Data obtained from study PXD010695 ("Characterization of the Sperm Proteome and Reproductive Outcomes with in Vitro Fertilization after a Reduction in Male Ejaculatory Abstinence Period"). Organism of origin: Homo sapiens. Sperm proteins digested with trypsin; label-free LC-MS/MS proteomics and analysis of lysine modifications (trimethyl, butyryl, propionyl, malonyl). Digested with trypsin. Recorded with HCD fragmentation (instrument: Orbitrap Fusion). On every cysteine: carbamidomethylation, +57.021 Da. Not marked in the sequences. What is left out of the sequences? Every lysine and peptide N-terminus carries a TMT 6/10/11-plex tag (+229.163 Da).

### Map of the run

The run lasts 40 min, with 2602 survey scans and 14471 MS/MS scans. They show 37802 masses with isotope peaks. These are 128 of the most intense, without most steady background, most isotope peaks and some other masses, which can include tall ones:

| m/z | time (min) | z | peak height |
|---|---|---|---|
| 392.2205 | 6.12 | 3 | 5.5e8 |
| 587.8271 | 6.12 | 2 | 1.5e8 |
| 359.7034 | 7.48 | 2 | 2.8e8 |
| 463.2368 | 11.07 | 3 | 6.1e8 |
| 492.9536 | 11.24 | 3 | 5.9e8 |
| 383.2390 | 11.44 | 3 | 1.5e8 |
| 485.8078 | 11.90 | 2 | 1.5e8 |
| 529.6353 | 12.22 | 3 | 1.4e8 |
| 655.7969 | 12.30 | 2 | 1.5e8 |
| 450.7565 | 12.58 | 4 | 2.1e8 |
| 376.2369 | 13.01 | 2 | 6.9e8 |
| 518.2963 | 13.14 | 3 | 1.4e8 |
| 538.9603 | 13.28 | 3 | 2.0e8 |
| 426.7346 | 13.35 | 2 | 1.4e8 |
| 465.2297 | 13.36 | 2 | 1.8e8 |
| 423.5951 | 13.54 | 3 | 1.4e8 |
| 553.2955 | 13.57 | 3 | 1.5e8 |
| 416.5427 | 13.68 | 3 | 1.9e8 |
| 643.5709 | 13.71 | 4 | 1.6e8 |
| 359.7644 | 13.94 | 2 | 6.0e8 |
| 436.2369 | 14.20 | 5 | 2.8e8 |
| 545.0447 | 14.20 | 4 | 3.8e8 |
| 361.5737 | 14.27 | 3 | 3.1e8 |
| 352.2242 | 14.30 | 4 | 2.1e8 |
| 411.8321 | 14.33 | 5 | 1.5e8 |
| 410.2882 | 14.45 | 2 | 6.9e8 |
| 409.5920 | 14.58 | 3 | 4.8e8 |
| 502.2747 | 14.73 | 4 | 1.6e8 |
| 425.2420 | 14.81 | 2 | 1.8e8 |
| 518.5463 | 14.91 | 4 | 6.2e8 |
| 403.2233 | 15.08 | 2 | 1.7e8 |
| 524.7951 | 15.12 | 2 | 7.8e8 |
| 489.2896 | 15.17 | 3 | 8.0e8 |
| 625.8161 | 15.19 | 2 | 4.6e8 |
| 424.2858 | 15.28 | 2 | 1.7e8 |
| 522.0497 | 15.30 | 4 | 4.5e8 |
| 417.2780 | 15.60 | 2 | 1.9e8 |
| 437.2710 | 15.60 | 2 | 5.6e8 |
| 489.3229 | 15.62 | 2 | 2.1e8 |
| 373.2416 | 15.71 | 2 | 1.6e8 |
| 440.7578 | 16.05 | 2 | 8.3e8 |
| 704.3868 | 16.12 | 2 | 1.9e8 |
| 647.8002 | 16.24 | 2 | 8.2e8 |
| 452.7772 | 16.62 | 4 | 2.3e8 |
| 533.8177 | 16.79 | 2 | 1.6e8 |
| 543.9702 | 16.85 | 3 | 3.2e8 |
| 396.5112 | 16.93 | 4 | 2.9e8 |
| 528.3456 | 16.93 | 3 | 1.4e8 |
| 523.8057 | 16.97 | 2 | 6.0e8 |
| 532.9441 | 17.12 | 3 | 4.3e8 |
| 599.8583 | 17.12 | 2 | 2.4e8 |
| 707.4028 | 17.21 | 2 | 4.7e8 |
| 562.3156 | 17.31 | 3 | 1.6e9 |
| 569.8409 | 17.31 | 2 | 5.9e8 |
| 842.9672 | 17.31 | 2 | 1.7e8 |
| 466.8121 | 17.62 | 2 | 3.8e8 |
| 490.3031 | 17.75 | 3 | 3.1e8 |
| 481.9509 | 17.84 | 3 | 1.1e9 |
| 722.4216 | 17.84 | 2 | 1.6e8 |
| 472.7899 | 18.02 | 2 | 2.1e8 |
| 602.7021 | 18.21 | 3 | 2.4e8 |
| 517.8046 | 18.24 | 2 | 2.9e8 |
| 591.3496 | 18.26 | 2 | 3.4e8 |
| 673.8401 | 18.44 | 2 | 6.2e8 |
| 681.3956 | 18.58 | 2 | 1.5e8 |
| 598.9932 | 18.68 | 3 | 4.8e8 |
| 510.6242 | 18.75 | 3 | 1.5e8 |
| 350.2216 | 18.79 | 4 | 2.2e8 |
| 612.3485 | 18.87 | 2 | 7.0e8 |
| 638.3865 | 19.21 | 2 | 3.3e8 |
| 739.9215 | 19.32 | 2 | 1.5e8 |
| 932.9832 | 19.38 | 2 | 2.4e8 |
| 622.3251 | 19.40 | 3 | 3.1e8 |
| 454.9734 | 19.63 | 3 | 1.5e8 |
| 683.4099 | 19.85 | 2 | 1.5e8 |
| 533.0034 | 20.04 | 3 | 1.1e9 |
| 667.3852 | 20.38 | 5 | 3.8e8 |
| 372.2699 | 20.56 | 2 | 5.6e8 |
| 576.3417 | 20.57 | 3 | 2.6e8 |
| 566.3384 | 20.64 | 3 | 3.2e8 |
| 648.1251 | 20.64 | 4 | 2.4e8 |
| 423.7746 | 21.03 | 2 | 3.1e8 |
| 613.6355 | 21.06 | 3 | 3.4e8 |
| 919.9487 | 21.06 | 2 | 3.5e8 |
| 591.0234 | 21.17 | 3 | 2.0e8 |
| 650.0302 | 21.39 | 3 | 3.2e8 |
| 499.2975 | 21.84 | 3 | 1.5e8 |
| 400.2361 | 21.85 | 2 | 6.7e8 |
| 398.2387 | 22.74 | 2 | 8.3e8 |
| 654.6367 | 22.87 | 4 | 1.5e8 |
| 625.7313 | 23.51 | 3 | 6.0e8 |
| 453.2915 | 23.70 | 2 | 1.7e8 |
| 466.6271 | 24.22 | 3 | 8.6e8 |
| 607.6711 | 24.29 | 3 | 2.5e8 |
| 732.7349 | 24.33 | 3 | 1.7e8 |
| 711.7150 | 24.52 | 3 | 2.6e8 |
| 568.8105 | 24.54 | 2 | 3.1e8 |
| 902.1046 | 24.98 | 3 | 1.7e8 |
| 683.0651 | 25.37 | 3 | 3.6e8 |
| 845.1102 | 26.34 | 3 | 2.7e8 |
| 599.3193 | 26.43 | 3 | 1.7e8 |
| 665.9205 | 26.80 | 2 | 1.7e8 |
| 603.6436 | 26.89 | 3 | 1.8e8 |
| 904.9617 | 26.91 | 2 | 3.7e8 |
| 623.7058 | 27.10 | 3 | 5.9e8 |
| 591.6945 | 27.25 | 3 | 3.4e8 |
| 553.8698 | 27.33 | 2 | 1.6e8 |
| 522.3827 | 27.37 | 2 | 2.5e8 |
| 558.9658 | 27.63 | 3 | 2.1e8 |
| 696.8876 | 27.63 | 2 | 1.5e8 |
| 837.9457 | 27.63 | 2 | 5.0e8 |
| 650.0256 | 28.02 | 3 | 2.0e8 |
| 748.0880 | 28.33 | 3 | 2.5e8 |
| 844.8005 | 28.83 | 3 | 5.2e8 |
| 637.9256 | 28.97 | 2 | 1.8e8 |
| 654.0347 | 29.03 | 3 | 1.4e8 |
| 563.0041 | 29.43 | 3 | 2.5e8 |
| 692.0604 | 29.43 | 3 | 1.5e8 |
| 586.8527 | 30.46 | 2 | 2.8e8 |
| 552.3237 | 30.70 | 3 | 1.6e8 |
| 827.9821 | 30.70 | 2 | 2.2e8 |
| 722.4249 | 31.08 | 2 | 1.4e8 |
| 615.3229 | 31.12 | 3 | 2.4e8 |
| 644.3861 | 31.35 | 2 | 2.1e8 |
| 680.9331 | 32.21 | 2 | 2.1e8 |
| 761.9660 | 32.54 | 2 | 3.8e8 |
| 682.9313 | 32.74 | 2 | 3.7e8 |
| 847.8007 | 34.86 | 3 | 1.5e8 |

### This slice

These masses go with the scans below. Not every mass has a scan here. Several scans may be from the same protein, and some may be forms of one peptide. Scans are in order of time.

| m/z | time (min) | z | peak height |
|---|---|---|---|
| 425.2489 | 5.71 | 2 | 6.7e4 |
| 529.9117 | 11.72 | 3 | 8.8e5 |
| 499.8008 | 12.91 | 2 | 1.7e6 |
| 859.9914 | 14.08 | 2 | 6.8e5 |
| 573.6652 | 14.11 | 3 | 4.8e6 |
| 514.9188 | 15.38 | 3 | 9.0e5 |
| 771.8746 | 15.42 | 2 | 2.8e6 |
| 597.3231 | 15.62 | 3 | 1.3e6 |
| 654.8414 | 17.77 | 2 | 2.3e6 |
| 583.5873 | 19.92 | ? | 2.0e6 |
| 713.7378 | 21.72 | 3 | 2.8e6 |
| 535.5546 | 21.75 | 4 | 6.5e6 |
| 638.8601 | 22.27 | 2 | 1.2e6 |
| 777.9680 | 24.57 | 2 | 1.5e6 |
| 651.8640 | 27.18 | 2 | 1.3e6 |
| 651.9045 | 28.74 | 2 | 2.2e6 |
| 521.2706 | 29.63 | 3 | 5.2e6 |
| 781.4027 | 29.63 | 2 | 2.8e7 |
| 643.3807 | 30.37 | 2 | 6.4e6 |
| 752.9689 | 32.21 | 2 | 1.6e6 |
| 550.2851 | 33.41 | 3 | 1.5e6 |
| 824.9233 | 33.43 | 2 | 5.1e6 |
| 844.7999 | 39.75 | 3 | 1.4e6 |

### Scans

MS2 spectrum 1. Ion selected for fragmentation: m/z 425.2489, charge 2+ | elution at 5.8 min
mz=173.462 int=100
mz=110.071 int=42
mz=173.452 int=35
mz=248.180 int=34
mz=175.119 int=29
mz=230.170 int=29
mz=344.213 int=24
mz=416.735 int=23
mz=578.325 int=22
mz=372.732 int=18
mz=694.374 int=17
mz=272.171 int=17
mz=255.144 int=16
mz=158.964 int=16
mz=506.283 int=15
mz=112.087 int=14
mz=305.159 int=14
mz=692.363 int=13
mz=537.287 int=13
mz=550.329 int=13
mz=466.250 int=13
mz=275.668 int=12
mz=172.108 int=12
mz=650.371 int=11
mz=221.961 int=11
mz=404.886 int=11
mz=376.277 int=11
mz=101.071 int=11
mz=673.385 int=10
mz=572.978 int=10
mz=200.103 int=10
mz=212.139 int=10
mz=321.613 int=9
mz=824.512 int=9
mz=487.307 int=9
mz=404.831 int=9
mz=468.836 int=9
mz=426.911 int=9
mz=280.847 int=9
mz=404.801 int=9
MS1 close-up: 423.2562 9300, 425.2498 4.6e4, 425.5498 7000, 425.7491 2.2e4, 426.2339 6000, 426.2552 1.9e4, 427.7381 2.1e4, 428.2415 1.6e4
Matched peaks: no ion series assigned
Likeliest peptide: none found

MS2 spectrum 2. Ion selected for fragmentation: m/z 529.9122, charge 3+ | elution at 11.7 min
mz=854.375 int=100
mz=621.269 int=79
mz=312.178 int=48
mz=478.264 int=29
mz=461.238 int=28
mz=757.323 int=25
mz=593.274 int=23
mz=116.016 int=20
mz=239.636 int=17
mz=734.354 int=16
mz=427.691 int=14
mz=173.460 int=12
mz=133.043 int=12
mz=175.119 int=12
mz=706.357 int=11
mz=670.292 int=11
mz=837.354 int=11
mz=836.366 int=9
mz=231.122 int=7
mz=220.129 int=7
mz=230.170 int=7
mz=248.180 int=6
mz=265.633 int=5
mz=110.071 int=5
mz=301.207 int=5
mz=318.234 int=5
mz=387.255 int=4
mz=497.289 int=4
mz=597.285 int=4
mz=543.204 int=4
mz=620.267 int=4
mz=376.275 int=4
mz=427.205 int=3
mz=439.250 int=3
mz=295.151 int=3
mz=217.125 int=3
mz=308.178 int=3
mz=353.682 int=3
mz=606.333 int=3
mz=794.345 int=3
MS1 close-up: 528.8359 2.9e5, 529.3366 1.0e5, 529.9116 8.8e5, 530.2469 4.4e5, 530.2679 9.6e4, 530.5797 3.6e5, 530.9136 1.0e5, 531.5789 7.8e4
Matched peaks: 175.119 is y1 +R; 312.178 is y2 +H; 427.205 is y3 +D; 670.292 is y5 +NE; 757.323 is y6 +S; 854.375 is y7 +P; 427.691 is y7++; 301.207 is b1 +A; 461.238 is b2 +C; 621.269 is b3 +C; 734.354 is b4 +I; 295.151 is y2-NH3; 836.366 is y7-H2O; 837.354 is y7-NH3; 593.274 is a3; 706.357 is a4; 543.204 is internal PSNED; 110.071 is immonium H; 133.043 is immonium C(cam); 230.170 is tag ion
Likeliest peptide: ACCIPSNEDHR
Confidence: 99%

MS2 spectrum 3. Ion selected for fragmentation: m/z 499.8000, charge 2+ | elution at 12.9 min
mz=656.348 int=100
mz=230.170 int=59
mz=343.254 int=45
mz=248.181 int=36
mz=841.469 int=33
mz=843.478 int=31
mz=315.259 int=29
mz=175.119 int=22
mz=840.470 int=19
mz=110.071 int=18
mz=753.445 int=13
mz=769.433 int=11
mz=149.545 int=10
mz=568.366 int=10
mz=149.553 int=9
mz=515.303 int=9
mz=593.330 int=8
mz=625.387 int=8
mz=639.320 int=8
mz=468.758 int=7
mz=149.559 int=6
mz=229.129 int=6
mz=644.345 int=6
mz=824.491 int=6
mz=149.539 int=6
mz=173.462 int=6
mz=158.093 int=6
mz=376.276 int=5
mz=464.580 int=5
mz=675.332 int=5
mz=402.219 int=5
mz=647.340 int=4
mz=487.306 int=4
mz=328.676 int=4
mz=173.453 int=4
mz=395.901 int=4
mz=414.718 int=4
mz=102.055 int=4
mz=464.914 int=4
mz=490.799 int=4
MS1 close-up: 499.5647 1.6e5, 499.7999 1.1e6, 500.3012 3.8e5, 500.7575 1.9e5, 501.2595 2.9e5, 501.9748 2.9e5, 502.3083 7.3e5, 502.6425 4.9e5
Matched peaks: 175.119 is y1 +R; 656.348 is y6; 328.676 is y6++; 343.254 is b1 +L; 568.366 is b3 +PQ; 625.387 is b4 +G; 753.445 is b5 +Q; 158.093 is y1-NH3; 229.129 is y2-NH3; 639.320 is y6-NH3; 315.259 is a1; 490.799 is p-H2O++; 230.170 is tag ion
Likeliest peptide: LPQGQAR
Confidence: 99%

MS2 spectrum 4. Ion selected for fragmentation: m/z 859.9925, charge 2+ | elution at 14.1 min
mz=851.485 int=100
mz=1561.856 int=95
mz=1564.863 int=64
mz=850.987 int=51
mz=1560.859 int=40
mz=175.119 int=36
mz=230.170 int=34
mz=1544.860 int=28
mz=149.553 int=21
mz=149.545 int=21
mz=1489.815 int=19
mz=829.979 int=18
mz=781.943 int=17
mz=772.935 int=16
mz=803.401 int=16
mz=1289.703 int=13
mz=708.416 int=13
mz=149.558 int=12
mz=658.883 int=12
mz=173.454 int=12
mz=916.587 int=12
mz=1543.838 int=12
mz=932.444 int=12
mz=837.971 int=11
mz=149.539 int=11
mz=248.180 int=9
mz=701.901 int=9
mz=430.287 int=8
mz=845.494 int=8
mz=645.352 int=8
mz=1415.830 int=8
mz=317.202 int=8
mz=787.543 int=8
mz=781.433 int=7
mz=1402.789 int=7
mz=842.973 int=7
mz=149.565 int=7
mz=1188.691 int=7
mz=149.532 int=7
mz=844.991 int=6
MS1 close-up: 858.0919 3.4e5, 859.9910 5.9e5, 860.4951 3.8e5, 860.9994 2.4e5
Matched peaks: 175.119 is y1 +R; 803.401 is y8; 932.444 is y9 +E; 1289.703 is y10 +K; 645.352 is y10++; 1402.789 is y11 +I; 701.901 is y11++; 317.202 is b1 +S; 430.287 is b2 +I; 787.543 is b3 +K; 916.587 is b4 +E; 1188.691 is b7 +NAS; 658.883 is b9++ +AG; 1415.830 is b10 +V; 708.416 is b10++; 1544.860 is b11 +E; 772.935 is b11++; 850.987 is p-H2O++; 851.485 is p-NH3++; 230.170 is tag ion
Likeliest peptide: SIKENASAGVER
Confidence: 99%

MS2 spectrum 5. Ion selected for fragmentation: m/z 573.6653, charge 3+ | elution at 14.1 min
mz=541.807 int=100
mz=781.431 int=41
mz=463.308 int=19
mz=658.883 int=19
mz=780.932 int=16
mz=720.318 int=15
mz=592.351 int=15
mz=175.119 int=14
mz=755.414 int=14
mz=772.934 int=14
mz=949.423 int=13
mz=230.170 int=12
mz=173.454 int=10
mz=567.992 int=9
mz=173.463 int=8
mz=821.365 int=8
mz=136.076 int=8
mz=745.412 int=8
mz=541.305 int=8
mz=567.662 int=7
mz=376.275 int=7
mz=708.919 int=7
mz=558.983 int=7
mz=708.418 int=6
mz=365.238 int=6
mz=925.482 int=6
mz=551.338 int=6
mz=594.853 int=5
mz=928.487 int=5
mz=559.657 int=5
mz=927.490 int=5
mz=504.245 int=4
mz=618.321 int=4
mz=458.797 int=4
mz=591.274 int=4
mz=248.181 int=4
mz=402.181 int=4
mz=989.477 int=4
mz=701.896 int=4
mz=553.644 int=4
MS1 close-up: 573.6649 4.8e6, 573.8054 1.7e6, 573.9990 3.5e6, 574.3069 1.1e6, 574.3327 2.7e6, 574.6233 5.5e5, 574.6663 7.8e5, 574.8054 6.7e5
Same neutral mass as scan 4, in a different charge state and at about the same time. Shared peaks include that scan's b9++, b10++, b11++, y1 and y11++.
Matched peaks: 175.119 is y1 +R; 618.321 is y6; 701.896 is y11++; 458.797 is b4++; 551.338 is b6++ +NA; 594.853 is b7++ +S; 658.883 is b9++ +AG; 708.418 is b10++ +V; 772.934 is b11++ +E; 567.662 is p-H2O+++; 567.992 is p-NH3+++; 230.170 is tag ion; 708.919 is b10++ isotope
Likeliest peptide: SIKENASAGVER
Confidence: 99%

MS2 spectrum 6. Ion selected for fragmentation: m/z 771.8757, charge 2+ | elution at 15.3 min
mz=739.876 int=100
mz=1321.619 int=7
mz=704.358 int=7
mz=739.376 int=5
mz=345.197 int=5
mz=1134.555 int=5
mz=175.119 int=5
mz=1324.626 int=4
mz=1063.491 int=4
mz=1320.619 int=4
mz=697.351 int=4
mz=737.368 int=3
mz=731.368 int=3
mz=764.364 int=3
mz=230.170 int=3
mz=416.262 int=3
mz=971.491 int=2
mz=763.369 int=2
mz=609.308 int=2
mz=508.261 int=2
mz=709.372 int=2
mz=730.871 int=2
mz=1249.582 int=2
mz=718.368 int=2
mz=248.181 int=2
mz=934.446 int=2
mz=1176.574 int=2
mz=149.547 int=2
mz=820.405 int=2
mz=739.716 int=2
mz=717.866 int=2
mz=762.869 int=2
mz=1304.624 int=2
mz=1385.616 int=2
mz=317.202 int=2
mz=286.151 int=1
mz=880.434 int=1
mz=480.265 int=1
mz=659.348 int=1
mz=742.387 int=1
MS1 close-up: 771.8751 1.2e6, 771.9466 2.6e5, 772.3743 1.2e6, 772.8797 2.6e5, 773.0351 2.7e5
Matched peaks: 175.119 is y1 +R; 416.262 is y3 +LQ; 659.348 is y5 +NE; 934.446 is y7 +QM[Oxidation]; 345.197 is b1 +D; 508.261 is b2 +Y; 609.308 is b3 +T; 737.368 is b4 +Q; 286.151 is y2-NH3; 742.387 is y6-CH4SO; 971.491 is y8-CH4SO; 1134.555 is y9-CH4SO; 820.405 is b5-CH4SO; 1063.491 is b7-CH4SO; 1176.574 is b8-CH4SO; 1304.624 is b9-CH4SO; 317.202 is a1; 480.265 is a2; 709.372 is a4; 739.876 is p-CH4SO++; 762.869 is p-H2O++; 763.369 is p-NH3++; 230.170 is tag ion
Likeliest peptide: DYTQM[Oxidation]NELQR
Confidence: 99%

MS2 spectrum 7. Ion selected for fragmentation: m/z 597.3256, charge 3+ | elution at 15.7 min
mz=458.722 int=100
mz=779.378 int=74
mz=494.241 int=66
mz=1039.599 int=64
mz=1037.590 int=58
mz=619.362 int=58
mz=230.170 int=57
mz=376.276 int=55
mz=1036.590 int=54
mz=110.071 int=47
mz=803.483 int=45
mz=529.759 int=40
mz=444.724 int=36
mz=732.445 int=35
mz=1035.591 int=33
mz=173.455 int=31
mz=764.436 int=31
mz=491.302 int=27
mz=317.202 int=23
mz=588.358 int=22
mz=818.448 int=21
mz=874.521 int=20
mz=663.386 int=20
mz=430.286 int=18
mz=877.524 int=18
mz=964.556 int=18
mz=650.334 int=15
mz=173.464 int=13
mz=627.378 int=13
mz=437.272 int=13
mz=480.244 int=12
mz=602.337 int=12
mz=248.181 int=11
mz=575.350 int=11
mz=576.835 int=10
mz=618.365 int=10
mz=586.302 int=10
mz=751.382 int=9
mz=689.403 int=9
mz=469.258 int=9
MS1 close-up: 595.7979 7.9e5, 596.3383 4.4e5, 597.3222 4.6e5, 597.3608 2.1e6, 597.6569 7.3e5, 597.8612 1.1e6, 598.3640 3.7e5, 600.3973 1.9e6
Matched peaks: 376.276 is y1 +K; 491.302 is y2 +D; 619.362 is y3 +Q; 732.445 is y4 +I; 803.483 is y5 +A; 874.521 is y6 +A; 650.334 is b3 +YEQ; 779.378 is b4 +E; 458.722 is b5++ +H; 494.241 is b6++ +A; 529.759 is b7++ +A; 586.302 is b8++ +I; 602.337 is y3-NH3; 751.382 is a4; 110.071 is immonium H; 230.170 is tag ion
Likeliest peptide: YEQEHAAIQDK
Confidence: 90%

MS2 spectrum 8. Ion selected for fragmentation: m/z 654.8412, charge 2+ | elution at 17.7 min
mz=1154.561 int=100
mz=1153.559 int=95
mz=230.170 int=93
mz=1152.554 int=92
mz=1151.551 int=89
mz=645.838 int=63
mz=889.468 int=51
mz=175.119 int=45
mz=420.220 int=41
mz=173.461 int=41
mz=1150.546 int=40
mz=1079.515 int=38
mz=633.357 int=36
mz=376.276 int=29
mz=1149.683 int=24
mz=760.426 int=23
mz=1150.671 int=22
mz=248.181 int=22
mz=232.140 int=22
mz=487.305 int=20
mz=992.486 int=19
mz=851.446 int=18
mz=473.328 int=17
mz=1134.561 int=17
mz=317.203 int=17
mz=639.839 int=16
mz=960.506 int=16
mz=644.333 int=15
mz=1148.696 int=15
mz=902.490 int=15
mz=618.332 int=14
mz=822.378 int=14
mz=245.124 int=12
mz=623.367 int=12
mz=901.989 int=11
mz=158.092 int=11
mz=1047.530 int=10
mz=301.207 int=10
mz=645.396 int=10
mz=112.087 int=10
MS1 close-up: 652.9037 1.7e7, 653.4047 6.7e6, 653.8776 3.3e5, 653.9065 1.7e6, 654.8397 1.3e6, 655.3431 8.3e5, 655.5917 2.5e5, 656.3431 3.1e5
Matched peaks: 175.119 is y1 +R; 420.220 is y4 +ASS; 822.378 is y7 +CIE; 992.486 is y9 +GL; 317.203 is b1 +S; 487.305 is b3 +GL; 760.426 is b5 +CI; 889.468 is b6 +E; 960.506 is b7 +A; 1047.530 is b8 +S; 1134.561 is b9 +S; 158.092 is y1-NH3; 245.124 is y2-NH3; 644.333 is y6-H2O; 645.838 is p-H2O++; 112.087 is immonium R-NH3; 230.170 is tag ion
Likeliest peptide: SGLCIEASSR
Confidence: 99%

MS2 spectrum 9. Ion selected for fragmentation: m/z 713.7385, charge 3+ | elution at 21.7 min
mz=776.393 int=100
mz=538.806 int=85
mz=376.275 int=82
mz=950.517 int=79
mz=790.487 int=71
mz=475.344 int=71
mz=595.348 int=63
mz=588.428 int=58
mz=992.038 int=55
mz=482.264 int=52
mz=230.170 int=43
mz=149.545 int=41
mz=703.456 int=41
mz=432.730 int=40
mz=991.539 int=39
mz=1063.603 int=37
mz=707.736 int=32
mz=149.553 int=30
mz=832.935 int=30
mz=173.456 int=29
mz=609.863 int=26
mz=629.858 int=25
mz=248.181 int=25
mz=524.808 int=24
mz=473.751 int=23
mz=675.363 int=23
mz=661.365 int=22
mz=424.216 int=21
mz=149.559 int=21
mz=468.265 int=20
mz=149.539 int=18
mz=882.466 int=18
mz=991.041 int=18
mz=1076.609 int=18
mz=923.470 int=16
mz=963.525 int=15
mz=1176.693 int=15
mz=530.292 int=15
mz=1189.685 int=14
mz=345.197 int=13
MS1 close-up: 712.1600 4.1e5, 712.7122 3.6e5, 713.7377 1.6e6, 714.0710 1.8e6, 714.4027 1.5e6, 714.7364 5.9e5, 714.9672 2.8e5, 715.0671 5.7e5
Matched peaks: 376.275 is y1 +K; 475.344 is y2 +V; 588.428 is y3 +L; 703.456 is y4 +D; 790.487 is y5 +S; 950.517 is y6 +C; 1063.603 is y7 +L; 1176.693 is y8 +L; 345.197 is b1 +D; 432.730 is b5++; 963.525 is b6 +V; 482.264 is b6++; 1076.609 is b7 +L; 538.806 is b7++; 1189.685 is b8 +L; 595.348 is b8++; 675.363 is b9++ +C; 776.393 is b11++ +SD; 832.935 is b12++ +L; 882.466 is b13++ +V; 424.216 is b5-NH3++; 473.751 is b6-NH3++; 530.292 is b7-NH3++; 707.736 is p-H2O+++; 230.170 is tag ion
Likeliest peptide: DRPHEVLLCSDLVK
Confidence: 99%

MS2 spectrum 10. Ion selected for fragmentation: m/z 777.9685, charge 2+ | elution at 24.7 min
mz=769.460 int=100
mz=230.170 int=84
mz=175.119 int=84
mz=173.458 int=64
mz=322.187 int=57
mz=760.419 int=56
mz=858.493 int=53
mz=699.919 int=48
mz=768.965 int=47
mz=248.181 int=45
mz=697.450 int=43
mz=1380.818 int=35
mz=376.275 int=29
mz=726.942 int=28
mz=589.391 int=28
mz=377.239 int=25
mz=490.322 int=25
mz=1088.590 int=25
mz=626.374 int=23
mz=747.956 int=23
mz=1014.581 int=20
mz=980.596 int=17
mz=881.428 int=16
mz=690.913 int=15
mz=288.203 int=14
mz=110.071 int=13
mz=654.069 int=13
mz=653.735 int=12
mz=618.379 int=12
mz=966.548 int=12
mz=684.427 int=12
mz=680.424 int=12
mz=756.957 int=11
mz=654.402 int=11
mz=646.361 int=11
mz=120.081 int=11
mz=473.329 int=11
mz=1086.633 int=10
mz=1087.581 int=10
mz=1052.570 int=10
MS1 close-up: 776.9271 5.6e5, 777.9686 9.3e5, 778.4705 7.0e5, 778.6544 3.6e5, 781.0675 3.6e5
Matched peaks: 175.119 is y1 +R; 697.450 is y6; 966.548 is y9 +GPD; 377.239 is b1 +F; 490.322 is b2 +L; 589.391 is b3 +V; 858.493 is b6 +GPD; 1014.581 is b8 +GV; 1380.818 is b11 +PLR; 690.913 is b11++; 680.424 is y6-NH3; 768.965 is p-H2O++; 769.460 is p-NH3++; 120.081 is immonium F; 230.170 is tag ion
Likeliest peptide: FLVGPDGVPLRR
Confidence: 99%

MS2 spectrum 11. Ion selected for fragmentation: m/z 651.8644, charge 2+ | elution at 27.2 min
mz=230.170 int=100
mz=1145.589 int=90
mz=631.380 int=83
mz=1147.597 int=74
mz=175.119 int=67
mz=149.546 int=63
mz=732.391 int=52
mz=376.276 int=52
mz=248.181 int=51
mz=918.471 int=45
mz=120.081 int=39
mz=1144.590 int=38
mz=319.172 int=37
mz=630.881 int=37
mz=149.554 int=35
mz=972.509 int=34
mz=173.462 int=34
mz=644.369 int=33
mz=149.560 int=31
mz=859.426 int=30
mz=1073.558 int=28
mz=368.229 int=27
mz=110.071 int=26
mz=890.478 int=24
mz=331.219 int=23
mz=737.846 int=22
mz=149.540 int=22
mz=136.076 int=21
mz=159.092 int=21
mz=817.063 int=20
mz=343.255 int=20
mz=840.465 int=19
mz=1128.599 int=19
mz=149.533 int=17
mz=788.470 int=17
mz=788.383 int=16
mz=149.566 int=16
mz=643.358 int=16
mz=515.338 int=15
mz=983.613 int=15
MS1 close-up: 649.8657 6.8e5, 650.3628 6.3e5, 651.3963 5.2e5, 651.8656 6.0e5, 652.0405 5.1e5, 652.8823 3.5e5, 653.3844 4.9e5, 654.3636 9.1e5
Matched peaks: 175.119 is y1 +R; 788.383 is y6; 859.426 is y7 +A; 972.509 is y8 +L; 331.219 is b1 +T; 515.338 is b3 +LA; 732.391 is b5 +GC; 918.471 is b6 +W; 1128.599 is b8 +PL; 368.229 is y3-NH3; 890.478 is a6; 159.092 is immonium W; 230.170 is tag ion
Likeliest peptide: TLAGCWPLR
Confidence: 99%

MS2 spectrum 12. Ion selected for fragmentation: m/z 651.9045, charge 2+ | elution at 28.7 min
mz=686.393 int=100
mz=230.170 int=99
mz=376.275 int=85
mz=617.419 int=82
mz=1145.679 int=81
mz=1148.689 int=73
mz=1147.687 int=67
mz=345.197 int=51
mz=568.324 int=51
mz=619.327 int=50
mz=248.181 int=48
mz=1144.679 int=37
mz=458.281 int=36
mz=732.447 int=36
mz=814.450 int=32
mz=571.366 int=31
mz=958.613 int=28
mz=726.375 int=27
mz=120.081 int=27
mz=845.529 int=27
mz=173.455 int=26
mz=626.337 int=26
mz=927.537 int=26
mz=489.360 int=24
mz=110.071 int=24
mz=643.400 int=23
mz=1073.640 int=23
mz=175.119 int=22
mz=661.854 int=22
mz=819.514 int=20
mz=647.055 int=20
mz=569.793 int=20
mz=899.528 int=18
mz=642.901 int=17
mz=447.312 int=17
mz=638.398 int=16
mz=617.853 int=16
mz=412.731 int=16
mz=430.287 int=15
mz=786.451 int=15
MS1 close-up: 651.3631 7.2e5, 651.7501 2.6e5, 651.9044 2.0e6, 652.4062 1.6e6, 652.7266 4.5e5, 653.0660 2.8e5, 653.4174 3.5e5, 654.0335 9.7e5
Matched peaks: 376.275 is y1 +K; 489.360 is y2 +L; 617.419 is y3 +Q; 732.447 is y4 +D; 845.529 is y5 +L; 958.613 is y6 +L; 345.197 is b1 +D; 458.281 is b2 +L; 571.366 is b3 +L; 686.393 is b4 +D; 814.450 is b5 +Q; 927.537 is b6 +L; 430.287 is a2; 786.451 is a5; 642.901 is p-H2O++; 230.170 is tag ion; 643.400 is p-H2O++ isotope
Likeliest peptide: DLLDQLK
Confidence: 99%

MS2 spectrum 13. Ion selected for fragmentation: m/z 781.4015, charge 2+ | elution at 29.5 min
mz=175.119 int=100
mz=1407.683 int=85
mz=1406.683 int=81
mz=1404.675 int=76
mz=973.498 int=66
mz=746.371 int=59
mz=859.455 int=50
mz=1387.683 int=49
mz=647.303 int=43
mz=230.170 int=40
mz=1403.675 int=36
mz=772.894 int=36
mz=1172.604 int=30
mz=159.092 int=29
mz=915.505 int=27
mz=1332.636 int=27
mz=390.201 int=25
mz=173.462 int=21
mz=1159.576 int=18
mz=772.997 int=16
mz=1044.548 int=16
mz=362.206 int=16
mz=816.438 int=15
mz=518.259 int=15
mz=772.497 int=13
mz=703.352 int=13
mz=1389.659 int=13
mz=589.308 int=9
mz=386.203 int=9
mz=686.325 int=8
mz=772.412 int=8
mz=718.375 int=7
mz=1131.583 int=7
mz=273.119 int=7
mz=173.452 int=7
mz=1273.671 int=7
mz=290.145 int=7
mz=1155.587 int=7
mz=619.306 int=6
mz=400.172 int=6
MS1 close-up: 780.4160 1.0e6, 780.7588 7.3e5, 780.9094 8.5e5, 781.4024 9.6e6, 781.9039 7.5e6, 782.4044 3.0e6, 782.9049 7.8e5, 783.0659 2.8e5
Matched peaks: 175.119 is y1 +R; 290.145 is y2 +D; 589.308 is y4 +WL; 703.352 is y5 +N; 816.438 is y6 +I; 915.505 is y7 +V; 1044.548 is y8 +E; 1172.604 is y9 +Q; 390.201 is b1 +C; 518.259 is b2 +Q; 647.303 is b3 +E; 746.371 is b4 +V; 859.455 is b5 +I; 973.498 is b6 +N; 1159.576 is b7 +W; 1387.683 is b9 +LD; 273.119 is y2-NH3; 386.203 is y3-NH3; 686.325 is y5-NH3; 1155.587 is y9-NH3; 362.206 is a1; 619.306 is a3; 718.375 is a4; 1131.583 is a7; 772.894 is p-NH3++; 159.092 is immonium W; 230.170 is tag ion
Likeliest peptide: CQEVINWLDR
Confidence: 99%

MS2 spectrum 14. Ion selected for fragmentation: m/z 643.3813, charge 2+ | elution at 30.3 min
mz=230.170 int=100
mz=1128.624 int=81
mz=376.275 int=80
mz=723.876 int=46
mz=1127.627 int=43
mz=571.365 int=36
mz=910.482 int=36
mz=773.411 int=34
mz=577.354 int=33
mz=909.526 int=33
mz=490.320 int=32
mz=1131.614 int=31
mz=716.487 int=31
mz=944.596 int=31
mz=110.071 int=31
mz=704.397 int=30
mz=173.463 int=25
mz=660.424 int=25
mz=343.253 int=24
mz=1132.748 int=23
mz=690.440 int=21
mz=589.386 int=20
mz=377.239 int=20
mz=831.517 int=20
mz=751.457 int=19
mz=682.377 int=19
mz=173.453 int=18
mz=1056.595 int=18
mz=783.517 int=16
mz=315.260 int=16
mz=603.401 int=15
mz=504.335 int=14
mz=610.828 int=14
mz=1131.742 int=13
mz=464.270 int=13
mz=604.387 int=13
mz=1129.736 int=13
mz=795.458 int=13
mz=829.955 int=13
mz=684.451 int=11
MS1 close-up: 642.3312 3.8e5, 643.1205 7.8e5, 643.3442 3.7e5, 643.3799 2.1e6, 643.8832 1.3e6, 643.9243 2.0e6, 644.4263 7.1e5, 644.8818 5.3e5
Matched peaks: 376.275 is y1 +K; 604.387 is y3 +LD; 751.457 is y4 +F; 909.526 is y6 +SA; 377.239 is b1 +F; 464.270 is b2 +S; 682.377 is b4 +AF; 795.458 is b5 +L; 910.482 is b6 +D; 230.170 is tag ion
Likeliest peptide: FSAFLDK
Confidence: 55%

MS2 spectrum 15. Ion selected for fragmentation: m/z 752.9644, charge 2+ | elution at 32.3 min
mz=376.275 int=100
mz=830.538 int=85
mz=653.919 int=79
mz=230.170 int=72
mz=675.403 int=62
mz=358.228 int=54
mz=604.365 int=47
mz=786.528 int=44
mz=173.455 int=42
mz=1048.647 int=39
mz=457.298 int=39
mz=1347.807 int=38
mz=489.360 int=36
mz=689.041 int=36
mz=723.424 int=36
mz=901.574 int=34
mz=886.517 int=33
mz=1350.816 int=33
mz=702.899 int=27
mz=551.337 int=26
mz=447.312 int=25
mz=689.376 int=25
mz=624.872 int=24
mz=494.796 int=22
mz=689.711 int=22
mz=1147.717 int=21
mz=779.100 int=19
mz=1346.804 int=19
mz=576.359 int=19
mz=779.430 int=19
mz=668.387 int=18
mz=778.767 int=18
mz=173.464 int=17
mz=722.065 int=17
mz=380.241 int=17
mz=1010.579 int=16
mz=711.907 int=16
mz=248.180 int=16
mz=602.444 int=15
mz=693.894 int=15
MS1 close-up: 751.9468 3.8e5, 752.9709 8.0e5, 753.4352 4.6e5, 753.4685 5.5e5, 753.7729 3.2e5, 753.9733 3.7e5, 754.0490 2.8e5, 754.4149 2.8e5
Matched peaks: 376.275 is y1 +K; 489.360 is y2 +L; 602.444 is y3 +L; 830.538 is y5 +PM; 901.574 is y6 +A; 1048.647 is y7 +F; 1147.717 is y8 +V; 358.228 is b1 +Q; 457.298 is b2 +V; 604.365 is b3 +F; 675.403 is b4 +A; 230.170 is tag ion
Likeliest peptide: QVFAPMLLK
Confidence: 90%

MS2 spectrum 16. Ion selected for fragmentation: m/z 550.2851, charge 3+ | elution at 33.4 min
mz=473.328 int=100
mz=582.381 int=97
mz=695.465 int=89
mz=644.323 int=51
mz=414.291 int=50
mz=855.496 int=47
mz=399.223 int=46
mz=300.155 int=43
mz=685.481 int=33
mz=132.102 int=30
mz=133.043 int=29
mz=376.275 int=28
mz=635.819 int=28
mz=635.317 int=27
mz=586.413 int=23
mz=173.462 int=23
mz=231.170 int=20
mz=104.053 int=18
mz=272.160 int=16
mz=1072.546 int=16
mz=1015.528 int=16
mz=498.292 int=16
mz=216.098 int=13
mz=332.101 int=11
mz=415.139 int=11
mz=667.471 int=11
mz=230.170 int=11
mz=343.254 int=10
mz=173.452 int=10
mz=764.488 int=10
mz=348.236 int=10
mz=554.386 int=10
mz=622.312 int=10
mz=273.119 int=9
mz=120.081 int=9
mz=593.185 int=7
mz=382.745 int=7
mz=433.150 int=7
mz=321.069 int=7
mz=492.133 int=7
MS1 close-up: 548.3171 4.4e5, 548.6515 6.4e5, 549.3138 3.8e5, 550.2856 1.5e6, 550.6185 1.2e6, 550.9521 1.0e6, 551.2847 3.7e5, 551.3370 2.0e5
Matched peaks: 132.102 is y1 +L; 231.170 is y2 +V; 343.254 is b1 +L; 414.291 is b2 +A; 582.381 is b4 +PA; 695.465 is b5 +L; 855.496 is b6 +C; 1015.528 is b7 +C; 1072.546 is b8 +G; 554.386 is a4; 667.471 is a5; 273.119 is internal GNT; 332.101 is internal CGN; 433.150 is internal CGNT; 492.133 is internal CCGN; 104.053 is immonium M; 133.043 is immonium C(cam); 230.170 is tag ion
Likeliest peptide: LAPALCCGNTMVL
Confidence: 99%

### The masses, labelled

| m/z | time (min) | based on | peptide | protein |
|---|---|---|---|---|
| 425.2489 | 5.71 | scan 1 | not assigned | - |
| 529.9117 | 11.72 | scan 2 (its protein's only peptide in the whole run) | ACCIPSNEDHR | DEFB118 (rests on one peptide) |
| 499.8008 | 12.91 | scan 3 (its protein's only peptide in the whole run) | LPQGQAR | PRR30 (rests on one peptide) |
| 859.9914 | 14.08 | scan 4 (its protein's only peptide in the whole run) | SIKENASAGVER | RAB13 (rests on one peptide) |
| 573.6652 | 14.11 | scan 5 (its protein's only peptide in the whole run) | SIKENASAGVER | RAB13 (rests on one peptide) |
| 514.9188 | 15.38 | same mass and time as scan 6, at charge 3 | DYTQM[Oxidation]NELQR | GPX1 |
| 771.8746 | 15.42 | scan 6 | DYTQM[Oxidation]NELQR | GPX1 |
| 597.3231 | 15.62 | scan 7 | YEQEHAAIQDK | CHCHD6 |
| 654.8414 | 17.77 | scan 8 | SGLCIEASSR | DYNC2H1 |
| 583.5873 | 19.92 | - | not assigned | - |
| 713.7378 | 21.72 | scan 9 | DRPHEVLLCSDLVK | CHCHD6 |
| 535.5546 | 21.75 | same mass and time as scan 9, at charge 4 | DRPHEVLLCSDLVK | CHCHD6 |
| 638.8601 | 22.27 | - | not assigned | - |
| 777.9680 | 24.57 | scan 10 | FLVGPDGVPLRR | GPX1 |
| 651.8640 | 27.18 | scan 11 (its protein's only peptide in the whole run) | TLAGCWPLR | RHBDD3 (rests on one peptide) |
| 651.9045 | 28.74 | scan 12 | DLLDQLK | DYNC2H1 (or a close relative) |
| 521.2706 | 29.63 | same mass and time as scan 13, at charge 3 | CQEVINWLDR | HSPA2 |
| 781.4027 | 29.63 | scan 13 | CQEVINWLDR | HSPA2 |
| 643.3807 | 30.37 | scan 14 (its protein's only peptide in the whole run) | FSAFLDK (uncertain) | ALG13, if the peptide is right (rests on one peptide) |
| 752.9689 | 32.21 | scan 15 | QVFAPMLLK | DYNC2H1 |
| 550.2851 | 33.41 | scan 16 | LAPALCCGNTMVL | ALDH1A3 |
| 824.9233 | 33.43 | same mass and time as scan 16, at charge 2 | LAPALCCGNTMVL | ALDH1A3 |
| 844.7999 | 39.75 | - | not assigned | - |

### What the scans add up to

- Scans 6 and 10: 2 peptides of Glutathione peroxidase 1 (GPX1, P07203). These scans cover residues 55-64 and 167-178 of its 203 residues.
- Scans 7 and 9: 2 peptides of MICOS complex subunit MIC25 (CHCHD6, Q9BRQ6). These scans cover residues 90-100 and 210-223 of its 235 residues.
- Scans 8, 12 and 15: 3 peptides of Cytoplasmic dynein 2 heavy chain 1 (DYNC2H1, Q8NCM8). These scans cover residues 114-122, 522-528 and 551-560 of its 4307 residues. 1 of the peptides could also come from a close relative.